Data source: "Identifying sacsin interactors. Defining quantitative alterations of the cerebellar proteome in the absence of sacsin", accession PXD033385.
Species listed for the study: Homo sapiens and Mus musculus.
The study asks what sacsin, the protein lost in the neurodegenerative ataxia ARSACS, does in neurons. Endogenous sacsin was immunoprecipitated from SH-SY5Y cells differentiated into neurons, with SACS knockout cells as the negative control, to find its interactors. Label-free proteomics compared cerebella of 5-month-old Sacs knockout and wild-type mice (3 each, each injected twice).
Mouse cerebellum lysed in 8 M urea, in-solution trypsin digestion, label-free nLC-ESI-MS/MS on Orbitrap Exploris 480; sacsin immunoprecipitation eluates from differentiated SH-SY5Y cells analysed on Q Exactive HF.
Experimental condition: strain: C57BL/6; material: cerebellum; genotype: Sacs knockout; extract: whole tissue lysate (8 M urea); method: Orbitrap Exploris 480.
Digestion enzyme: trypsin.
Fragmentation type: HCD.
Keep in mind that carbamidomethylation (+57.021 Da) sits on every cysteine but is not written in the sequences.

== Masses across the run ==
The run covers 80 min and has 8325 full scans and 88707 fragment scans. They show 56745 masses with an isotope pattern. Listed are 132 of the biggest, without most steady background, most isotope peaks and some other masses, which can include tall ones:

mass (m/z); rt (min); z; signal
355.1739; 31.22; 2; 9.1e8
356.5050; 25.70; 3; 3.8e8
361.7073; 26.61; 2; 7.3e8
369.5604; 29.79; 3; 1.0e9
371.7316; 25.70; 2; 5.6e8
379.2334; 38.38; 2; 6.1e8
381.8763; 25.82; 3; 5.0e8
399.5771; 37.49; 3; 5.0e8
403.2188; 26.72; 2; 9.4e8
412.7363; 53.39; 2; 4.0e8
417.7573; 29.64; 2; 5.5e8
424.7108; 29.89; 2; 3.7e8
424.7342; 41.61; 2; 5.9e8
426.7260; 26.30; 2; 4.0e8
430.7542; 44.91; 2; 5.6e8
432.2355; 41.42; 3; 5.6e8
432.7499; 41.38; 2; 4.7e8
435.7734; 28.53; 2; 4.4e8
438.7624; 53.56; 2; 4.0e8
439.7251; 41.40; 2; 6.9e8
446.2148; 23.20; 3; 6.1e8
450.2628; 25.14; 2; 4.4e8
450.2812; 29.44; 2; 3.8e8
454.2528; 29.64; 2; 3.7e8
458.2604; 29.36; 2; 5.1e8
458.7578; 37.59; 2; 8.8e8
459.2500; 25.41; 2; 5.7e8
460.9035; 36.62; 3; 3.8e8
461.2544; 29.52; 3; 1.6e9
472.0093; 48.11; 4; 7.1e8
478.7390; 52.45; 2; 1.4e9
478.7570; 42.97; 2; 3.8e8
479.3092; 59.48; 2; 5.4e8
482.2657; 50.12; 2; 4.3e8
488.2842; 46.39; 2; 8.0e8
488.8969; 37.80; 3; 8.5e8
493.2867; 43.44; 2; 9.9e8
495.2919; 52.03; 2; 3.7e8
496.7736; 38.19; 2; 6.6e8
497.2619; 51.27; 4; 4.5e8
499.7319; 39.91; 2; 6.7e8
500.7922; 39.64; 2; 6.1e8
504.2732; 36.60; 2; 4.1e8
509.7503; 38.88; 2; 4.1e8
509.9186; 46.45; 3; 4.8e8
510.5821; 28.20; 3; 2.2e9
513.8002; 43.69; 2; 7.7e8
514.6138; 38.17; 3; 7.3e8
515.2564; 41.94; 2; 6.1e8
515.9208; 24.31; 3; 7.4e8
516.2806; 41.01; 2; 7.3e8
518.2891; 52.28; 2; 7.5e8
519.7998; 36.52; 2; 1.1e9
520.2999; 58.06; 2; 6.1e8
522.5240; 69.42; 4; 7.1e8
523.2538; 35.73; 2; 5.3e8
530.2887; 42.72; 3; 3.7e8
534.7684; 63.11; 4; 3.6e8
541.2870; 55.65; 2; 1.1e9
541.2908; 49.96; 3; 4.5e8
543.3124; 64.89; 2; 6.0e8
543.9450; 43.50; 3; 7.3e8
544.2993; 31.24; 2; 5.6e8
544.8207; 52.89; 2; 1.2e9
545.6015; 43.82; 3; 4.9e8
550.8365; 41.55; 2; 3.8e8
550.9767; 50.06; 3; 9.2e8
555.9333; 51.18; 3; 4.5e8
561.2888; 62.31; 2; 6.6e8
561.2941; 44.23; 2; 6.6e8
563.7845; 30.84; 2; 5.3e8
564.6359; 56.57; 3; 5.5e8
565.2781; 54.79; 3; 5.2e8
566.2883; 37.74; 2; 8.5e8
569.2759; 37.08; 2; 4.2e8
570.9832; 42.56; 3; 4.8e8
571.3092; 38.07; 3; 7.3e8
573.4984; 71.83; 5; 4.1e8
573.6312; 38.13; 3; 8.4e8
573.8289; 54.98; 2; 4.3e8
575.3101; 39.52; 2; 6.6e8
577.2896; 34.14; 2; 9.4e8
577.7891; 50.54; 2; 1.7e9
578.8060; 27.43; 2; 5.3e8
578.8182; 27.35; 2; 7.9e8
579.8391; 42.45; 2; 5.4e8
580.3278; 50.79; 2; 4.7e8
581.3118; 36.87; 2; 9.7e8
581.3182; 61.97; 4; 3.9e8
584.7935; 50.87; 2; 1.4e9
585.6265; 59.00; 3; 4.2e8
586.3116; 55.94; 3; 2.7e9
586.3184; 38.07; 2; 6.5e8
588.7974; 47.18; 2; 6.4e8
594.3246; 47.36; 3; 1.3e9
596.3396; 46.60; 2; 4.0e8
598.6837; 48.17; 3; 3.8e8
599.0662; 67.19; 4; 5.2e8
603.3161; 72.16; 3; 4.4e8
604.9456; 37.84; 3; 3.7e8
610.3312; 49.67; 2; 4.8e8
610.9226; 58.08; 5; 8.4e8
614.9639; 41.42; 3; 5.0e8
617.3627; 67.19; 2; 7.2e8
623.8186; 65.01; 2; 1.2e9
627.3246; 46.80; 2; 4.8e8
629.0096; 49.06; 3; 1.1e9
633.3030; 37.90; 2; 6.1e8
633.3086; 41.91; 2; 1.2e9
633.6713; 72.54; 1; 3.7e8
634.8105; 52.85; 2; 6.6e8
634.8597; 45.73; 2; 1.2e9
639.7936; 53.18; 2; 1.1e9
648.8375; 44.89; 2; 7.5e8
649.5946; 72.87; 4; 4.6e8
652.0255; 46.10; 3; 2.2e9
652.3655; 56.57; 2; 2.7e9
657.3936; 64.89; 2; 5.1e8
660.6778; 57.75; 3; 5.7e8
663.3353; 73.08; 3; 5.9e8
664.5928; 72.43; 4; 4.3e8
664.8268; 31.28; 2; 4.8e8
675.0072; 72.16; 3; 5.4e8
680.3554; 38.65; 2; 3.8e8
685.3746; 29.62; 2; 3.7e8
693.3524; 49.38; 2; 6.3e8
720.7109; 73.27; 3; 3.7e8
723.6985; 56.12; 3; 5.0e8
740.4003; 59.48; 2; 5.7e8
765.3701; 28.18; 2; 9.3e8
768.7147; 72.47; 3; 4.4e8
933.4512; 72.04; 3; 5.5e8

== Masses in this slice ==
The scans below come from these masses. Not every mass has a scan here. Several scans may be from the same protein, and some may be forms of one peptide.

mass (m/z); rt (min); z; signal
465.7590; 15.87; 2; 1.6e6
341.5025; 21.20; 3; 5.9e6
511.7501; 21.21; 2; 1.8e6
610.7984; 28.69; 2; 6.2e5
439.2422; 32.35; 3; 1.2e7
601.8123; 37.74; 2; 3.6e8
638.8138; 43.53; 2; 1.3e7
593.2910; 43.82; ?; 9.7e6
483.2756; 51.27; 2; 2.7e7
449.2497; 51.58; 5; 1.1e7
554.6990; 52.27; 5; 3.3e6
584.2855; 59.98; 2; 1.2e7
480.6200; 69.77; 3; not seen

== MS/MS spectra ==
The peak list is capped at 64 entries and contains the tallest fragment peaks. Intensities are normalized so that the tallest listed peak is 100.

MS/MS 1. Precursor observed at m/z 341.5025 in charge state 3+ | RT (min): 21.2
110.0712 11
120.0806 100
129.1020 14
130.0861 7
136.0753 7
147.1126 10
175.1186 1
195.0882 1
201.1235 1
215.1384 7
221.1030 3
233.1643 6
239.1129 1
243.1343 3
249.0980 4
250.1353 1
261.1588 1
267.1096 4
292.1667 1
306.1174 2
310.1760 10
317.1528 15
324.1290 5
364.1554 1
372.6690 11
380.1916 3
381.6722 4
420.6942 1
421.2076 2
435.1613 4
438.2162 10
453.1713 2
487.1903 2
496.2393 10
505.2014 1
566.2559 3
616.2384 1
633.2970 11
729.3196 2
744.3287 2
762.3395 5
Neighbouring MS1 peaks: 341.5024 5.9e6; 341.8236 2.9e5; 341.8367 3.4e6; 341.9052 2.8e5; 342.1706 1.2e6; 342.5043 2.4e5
Assignment: FLEHGEYK - 99%
From: MAGUK p55 subfamily member 3 (Mpp3, O88910)
Identified fragments: 110.0712: immonium H, 120.0806: immonium F, 129.1020: y1-H2O, 130.0861: y1-NH3, 136.0753: immonium Y, 147.1126: y1, 195.0882: HG internal, 215.1384: LE-CO internal, 233.1643: a2, 239.1129: EH-CO internal, 243.1343: LE internal, 249.0980: EH-H2O internal, 261.1588: b2, 267.1096: EH internal, 292.1667: y2-H2O, 306.1174: EHG-H2O internal, 310.1760: y2, 317.1528: y5^2, 324.1290: EHG internal, 372.6690: y6-H2O^2, 380.1916: LEH internal, 381.6722: y6^2, 421.2076: y3-H2O, 438.2162: y7^2, 453.1713: EHGE internal, 487.1903: HGEY internal, 496.2393: y4, 633.2970: y5, 744.3287: y6-H2O, 762.3395: y6

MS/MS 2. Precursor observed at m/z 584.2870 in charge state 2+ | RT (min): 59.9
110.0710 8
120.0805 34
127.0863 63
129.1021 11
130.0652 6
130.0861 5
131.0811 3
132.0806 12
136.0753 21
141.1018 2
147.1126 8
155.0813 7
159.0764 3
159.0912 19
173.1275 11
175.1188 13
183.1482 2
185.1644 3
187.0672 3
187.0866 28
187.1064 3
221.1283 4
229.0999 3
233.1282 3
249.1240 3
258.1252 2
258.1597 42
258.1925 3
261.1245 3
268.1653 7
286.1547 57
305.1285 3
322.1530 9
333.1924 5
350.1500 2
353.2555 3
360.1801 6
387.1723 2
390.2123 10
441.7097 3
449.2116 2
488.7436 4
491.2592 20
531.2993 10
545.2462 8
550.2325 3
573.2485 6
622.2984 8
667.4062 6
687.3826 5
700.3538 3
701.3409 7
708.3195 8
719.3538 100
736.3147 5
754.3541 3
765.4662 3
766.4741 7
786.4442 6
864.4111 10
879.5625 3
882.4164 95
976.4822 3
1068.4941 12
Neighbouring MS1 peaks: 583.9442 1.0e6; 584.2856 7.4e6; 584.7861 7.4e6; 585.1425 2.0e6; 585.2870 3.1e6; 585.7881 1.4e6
Assignment: VWYPMTGWK - 99%
From: DmX-like protein 2 (Dmxl2, Q8BPN8)
Identified fragments: 129.1021: y1-H2O, 130.0861: y1-NH3, 131.0811: TG-CO internal, 136.0753: immonium Y, 147.1126: y1, 159.0764: TG internal, 159.0912: immonium W, 229.0999: PM internal, 233.1282: YP-CO internal, 258.1597: a2, 261.1245: YP internal, 286.1547: b2, 322.1530: WY-CO internal, 333.1924: y2, 350.1500: WY internal, 360.1801: y6^2, 390.2123: y3, 441.7097: y7^2, 491.2592: y4, 573.2485: PMTGW internal, 622.2984: y5, 701.3409: y6-H2O, 719.3538: y6, 864.4111: y7-H2O, 882.4164: y7, 1068.4941: y8

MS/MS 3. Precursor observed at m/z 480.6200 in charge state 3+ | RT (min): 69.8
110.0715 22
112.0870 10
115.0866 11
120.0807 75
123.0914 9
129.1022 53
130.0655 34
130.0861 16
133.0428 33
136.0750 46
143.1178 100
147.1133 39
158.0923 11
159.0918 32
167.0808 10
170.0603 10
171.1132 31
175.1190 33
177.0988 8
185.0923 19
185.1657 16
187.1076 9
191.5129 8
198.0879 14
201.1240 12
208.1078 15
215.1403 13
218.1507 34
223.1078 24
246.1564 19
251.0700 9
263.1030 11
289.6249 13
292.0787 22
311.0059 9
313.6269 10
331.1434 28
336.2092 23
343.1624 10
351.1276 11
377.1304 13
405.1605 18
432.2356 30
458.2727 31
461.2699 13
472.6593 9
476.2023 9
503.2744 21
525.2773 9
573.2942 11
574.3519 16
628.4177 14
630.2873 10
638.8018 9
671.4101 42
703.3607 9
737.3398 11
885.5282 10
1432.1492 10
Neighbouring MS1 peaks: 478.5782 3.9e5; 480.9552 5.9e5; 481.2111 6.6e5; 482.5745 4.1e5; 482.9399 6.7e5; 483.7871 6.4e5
Assignment: DGVAVITLPLGGSIK - 90%
From: DmX-like protein 2 (Dmxl2, Q8BPN8)
Identified fragments: 129.1022: y1-H2O, 130.0861: y1-NH3, 147.1133: y1, 336.2092: y7^2, 343.1624: b4, 461.2699: y5, 574.3519: y6, 671.4101: y7

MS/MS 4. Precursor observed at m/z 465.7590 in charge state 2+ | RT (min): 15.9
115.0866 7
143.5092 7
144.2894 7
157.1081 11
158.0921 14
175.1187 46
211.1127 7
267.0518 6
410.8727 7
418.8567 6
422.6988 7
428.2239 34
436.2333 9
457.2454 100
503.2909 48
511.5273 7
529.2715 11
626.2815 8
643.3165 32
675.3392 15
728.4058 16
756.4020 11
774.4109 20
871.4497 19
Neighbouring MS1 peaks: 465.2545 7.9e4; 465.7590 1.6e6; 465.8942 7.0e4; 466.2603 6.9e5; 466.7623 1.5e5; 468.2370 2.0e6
Assignment: RVGDTNLR - 99%
From: MAGUK p55 subfamily member 3 (Mpp3, O88910)
Identified fragments: 157.1081: y1-H2O, 158.0921: y1-NH3, 175.1187: y1, 428.2239: b4, 457.2454: precursor-NH3^2, 503.2909: y4, 529.2715: b5, 626.2815: b6-NH3, 643.3165: b6, 675.3392: y6, 728.4058: a7, 756.4020: b7, 774.4109: y7

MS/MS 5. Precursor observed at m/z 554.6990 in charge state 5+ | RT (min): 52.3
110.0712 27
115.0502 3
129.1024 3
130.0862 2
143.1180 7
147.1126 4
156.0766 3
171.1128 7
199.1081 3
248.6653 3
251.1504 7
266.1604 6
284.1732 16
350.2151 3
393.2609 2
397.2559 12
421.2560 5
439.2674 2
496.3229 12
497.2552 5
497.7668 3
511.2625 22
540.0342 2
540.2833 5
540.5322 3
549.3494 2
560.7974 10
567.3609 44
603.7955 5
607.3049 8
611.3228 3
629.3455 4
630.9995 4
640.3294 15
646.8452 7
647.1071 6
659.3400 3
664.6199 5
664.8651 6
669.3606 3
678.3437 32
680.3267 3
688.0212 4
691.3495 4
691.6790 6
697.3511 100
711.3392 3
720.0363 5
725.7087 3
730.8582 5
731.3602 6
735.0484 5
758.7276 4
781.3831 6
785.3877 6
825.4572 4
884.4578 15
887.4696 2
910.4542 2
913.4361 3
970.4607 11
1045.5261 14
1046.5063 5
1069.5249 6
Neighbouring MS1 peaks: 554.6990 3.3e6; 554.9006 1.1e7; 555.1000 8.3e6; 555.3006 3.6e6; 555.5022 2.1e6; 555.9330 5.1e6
Assignment: GGAADRSGLVHVGDELREVNGIAVLHK - 99%
From: MAGUK p55 subfamily member 3 (Mpp3, O88910)
Identified fragments: 110.0712: immonium H, 115.0502: b2, 129.1024: y1-H2O, 130.0862: y1-NH3, 143.1180: GL-CO internal, 147.1126: y1, 171.1128: GL internal, 248.6653: y4^2, 251.1504: LH internal, 266.1604: y2-H2O, 284.1732: y2, 397.2559: y3, 421.2560: AVLH internal, 496.3229: y4, 511.2625: b11^2, 560.7974: b12^2, 567.3609: y5, 607.3049: b18^3, 629.3455: y17^3, 640.3294: b19^3, 678.3437: b20^3, 697.3511: b21^3, 711.3392: b15^2, 735.0484: b22^3, 758.7276: b23^3, 785.3877: b9, 825.4572: y15^2, 884.4578: b10, 910.4542: b18^2, 1045.5261: b21^2

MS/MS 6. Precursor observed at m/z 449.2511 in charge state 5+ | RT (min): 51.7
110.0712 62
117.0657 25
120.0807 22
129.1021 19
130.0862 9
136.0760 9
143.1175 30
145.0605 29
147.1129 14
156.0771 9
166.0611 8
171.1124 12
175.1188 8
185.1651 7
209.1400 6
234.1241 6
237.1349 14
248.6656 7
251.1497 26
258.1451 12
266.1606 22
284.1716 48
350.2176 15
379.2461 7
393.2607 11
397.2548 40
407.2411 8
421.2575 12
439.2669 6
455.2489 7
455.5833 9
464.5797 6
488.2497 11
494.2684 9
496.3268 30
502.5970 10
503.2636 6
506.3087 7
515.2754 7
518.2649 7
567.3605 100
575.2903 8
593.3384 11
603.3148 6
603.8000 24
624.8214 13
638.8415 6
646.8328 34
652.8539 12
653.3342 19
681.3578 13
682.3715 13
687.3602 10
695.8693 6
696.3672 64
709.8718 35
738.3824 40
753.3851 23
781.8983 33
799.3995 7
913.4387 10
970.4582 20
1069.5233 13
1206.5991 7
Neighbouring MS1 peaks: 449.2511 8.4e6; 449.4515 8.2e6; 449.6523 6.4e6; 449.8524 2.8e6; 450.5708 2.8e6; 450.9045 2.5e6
Relative to scan 5, the neutral mass is about 527.24 Da lighter. Shared peaks include that scan's y1, y2, y3, y4, y4^2 and y5. Moved by the same mass, divided by the ion's charge: that scan's b9 to 258.1451 (b3 here), b18^2 to 646.8328 (b12^2 here), b19^3 to 464.5797 (b13^3 here), b20^3 to 502.5970 (b14^3 here), b21^2 to 781.8983 (b15^2 here).
Assignment: SGLVHVGDELREVNGIAVLHK - 99%
From: MAGUK p55 subfamily member 3 (Mpp3, O88910)
Identified fragments: 110.0712: immonium H, 117.0657: a2, 129.1021: y1-H2O, 130.0862: y1-NH3, 143.1175: GL-CO internal, 145.0605: b2, 147.1129: y1, 171.1124: GL internal, 209.1400: VH-CO internal, 237.1349: VH internal, 248.6656: y4^2, 251.1497: LH internal, 258.1451: b3, 266.1606: y2-H2O, 284.1716: y2, 350.2176: LVH internal, 379.2461: y3-H2O, 397.2548: y3, 407.2411: GLVH internal, 421.2575: AVLH internal, 464.5797: b13^3, 494.2684: b5, 496.3268: y4, 502.5970: b14^3, 567.3605: y5, 593.3384: b6, 646.8328: b12^2, 687.3602: b13-H2O^2, 696.3672: b13^2, 753.3851: b14^2, 781.8983: b15^2

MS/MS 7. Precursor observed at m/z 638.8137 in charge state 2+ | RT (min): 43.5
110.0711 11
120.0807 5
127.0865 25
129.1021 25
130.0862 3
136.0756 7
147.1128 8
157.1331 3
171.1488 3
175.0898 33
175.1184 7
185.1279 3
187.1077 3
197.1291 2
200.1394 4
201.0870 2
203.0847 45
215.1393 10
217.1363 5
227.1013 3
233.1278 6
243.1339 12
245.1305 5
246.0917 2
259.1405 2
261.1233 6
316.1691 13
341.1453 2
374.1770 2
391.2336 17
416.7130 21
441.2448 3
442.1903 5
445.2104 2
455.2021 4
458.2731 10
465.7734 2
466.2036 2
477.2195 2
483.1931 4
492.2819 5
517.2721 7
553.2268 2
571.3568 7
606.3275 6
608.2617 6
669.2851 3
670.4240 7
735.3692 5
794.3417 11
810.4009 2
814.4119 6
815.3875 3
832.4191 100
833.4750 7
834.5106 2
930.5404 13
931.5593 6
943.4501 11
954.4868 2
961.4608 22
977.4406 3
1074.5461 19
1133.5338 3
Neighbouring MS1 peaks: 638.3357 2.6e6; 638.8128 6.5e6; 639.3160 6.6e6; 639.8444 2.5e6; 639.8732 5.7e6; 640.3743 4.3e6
Assignment: AMLEPENTPFK - 99%
From: DmX-like protein 2 (Dmxl2, Q8BPN8)
Identified fragments: 120.0807: immonium F, 129.1021: y1-H2O, 130.0862: y1-NH3, 147.1128: y1, 175.0898: a2, 203.0847: b2, 215.1393: LE-CO internal, 217.1363: ML-CO internal, 227.1013: EP internal, 243.1339: LE internal, 245.1305: ML internal, 316.1691: b3, 341.1453: PEN internal, 374.1770: MLE internal, 391.2336: y3, 416.7130: y7^2, 442.1903: PENT internal, 445.2104: b4, 492.2819: y4, 606.3275: y5, 735.3692: y6, 814.4119: y7-H2O, 815.3875: y7-NH3, 832.4191: y7, 943.4501: y8-H2O, 961.4608: y8, 1074.5461: y9

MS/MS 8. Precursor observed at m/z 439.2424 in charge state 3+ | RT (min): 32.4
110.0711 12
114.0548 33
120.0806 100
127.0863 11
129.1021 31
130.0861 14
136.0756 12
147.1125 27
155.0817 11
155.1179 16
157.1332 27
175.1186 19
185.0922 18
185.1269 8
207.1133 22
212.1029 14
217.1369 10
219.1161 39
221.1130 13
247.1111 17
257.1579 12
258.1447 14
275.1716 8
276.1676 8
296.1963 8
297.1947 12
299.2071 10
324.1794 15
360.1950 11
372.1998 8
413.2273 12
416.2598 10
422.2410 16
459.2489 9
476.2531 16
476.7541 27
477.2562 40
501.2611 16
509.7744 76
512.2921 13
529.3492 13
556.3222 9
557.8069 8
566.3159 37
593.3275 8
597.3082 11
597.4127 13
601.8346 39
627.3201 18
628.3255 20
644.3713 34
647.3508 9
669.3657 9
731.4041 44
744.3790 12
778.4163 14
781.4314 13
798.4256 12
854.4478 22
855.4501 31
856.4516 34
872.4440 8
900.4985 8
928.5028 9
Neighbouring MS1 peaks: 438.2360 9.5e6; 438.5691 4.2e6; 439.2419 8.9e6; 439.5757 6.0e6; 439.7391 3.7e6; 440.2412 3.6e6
Assignment: [Acetyl]-AALTRNPQFQK - 99%
From: Glucose-6-phosphate isomerase (Gpi, P06745)
Identified fragments: 114.0548: b1, 120.0806: immonium F, 129.1021: y1-H2O, 130.0861: y1-NH3, 147.1125: y1, 185.0922: b2, 258.1447: y2-NH3, 275.1716: y2, 324.1794: y5^2, 372.1998: TRN internal, 422.2410: y3, 459.2489: y7^2, 501.2611: y8-NH3^2, 509.7744: y8^2, 557.8069: y9-NH3^2, 566.3159: y9^2, 593.3275: y10-NH3^2, 601.8346: y10^2, 647.3508: y5, 669.3657: b6

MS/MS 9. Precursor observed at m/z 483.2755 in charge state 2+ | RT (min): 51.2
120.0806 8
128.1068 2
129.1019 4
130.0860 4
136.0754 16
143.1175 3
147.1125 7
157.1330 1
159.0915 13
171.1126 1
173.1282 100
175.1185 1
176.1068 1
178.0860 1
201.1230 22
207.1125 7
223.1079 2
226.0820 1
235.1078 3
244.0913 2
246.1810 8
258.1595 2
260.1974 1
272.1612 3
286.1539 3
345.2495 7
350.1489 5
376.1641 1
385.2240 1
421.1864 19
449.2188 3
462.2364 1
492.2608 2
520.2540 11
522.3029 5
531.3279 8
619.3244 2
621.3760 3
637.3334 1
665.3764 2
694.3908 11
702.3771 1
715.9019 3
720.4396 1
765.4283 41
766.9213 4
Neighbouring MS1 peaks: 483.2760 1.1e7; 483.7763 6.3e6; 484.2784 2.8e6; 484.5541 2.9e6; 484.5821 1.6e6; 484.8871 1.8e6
Assignment: SLAYWVVK - 99%
From: DmX-like protein 2 (Dmxl2, Q8BPN8)
Identified fragments: 129.1019: y1-H2O, 130.0860: y1-NH3, 136.0754: immonium Y, 147.1125: y1, 159.0915: immonium W, 173.1282: a2, 201.1230: b2, 207.1125: AY-CO internal, 235.1078: AY internal, 246.1810: y2, 258.1595: WV-CO internal, 272.1612: b3, 286.1539: WV internal, 345.2495: y3, 350.1489: YW internal, 385.2240: WVV internal, 421.1864: AYW internal, 449.2188: YWV internal, 520.2540: AYWV internal, 531.3279: y4, 694.3908: y5, 765.4283: y6

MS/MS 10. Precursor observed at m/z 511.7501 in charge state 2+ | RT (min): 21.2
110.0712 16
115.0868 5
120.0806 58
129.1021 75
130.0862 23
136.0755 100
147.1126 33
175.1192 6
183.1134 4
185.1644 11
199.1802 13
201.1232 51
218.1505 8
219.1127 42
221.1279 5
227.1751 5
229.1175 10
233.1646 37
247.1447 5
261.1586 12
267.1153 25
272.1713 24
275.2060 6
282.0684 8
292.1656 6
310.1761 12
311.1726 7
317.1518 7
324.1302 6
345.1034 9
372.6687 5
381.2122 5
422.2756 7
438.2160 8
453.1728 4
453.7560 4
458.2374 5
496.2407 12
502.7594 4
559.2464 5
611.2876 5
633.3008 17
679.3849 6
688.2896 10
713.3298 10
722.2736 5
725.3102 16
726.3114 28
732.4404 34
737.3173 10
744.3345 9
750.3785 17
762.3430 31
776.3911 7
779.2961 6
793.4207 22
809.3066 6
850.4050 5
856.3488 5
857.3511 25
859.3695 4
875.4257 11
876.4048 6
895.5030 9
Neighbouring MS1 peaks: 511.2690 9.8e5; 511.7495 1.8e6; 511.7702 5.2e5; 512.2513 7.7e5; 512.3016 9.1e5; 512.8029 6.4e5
The same neutral mass as scan 1, at another charge and at about the same time. Recurring here: that scan's b2, y1, y2, y4, y5, y5^2, y6 and y7^2.
Assignment: FLEHGEYK - 99%
From: MAGUK p55 subfamily member 3 (Mpp3, O88910)
Identified fragments: 110.0712: immonium H, 120.0806: immonium F, 129.1021: y1-H2O, 130.0862: y1-NH3, 136.0755: immonium Y, 147.1126: y1, 233.1646: a2, 261.1586: b2, 292.1656: y2-H2O, 310.1761: y2, 317.1518: y5^2, 324.1302: EHG internal, 372.6687: y6-H2O^2, 438.2160: y7^2, 453.1728: EHGE internal, 496.2407: y4, 633.3008: y5, 713.3298: b6, 744.3345: y6-H2O, 762.3430: y6, 875.4257: y7

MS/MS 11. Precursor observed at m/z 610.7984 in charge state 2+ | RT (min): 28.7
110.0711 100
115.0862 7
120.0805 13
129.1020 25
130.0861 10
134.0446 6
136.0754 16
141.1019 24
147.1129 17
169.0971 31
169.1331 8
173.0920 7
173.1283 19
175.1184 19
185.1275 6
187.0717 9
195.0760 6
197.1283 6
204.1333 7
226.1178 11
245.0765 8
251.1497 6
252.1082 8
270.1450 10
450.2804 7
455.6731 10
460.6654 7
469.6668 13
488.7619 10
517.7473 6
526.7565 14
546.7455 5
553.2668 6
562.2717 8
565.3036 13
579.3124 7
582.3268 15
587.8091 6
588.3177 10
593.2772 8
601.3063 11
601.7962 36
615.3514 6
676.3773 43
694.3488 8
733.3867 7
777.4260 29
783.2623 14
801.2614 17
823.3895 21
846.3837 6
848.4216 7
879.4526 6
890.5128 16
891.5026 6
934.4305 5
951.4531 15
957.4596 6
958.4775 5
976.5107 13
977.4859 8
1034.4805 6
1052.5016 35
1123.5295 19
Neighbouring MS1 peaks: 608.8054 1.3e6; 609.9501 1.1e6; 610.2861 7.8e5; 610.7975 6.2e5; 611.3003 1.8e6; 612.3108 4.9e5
Assignment: PATQEEDRFK - 99%
From: MAGUK p55 subfamily member 3 (Mpp3, O88910)
Identified fragments: 120.0805: immonium F, 129.1020: y1-H2O, 130.0861: y1-NH3, 141.1019: a2, 147.1129: y1, 169.0971: b2, 270.1450: b3, 450.2804: y3, 517.7473: y8-H2O^2, 526.7565: y8^2, 553.2668: y9-H2O^2, 562.2717: y9^2, 565.3036: y4, 601.7962: precursor-H2O^2, 694.3488: y5, 823.3895: y6, 934.4305: y7-NH3, 951.4531: y7, 1034.4805: y8-H2O, 1052.5016: y8, 1123.5295: y9

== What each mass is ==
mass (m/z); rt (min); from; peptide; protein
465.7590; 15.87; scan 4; RVGDTNLR; Mpp3
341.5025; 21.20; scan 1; FLEHGEYK; Mpp3
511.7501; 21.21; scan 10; FLEHGEYK; Mpp3
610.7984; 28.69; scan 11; PATQEEDRFK; Mpp3
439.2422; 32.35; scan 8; [Acetyl]-AALTRNPQFQK; Gpi
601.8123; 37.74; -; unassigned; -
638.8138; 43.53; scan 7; AMLEPENTPFK; Dmxl2
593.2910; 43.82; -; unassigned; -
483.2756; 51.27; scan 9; SLAYWVVK; Dmxl2
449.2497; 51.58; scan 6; SGLVHVGDELREVNGIAVLHK; Mpp3
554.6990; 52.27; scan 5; GGAADRSGLVHVGDELREVNGIAVLHK; Mpp3
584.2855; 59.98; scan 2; VWYPMTGWK; Dmxl2
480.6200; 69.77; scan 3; DGVAVITLPLGGSIK; Dmxl2

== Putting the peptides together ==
- Scans 1, 4, 5, 6, 10 and 11: 5 peptides of MAGUK p55 subfamily member 3 (Mpp3, O88910). These scans cover residues 168-194, 216-225, 275-282 and 451-458 of its 568 residues.
- Scans 2, 3, 7 and 9: 4 peptides of DmX-like protein 2 (Dmxl2, Q8BPN8). These scans cover residues 196-204, 1210-1224, 1798-1805 and 2588-2598 of its 3032 residues.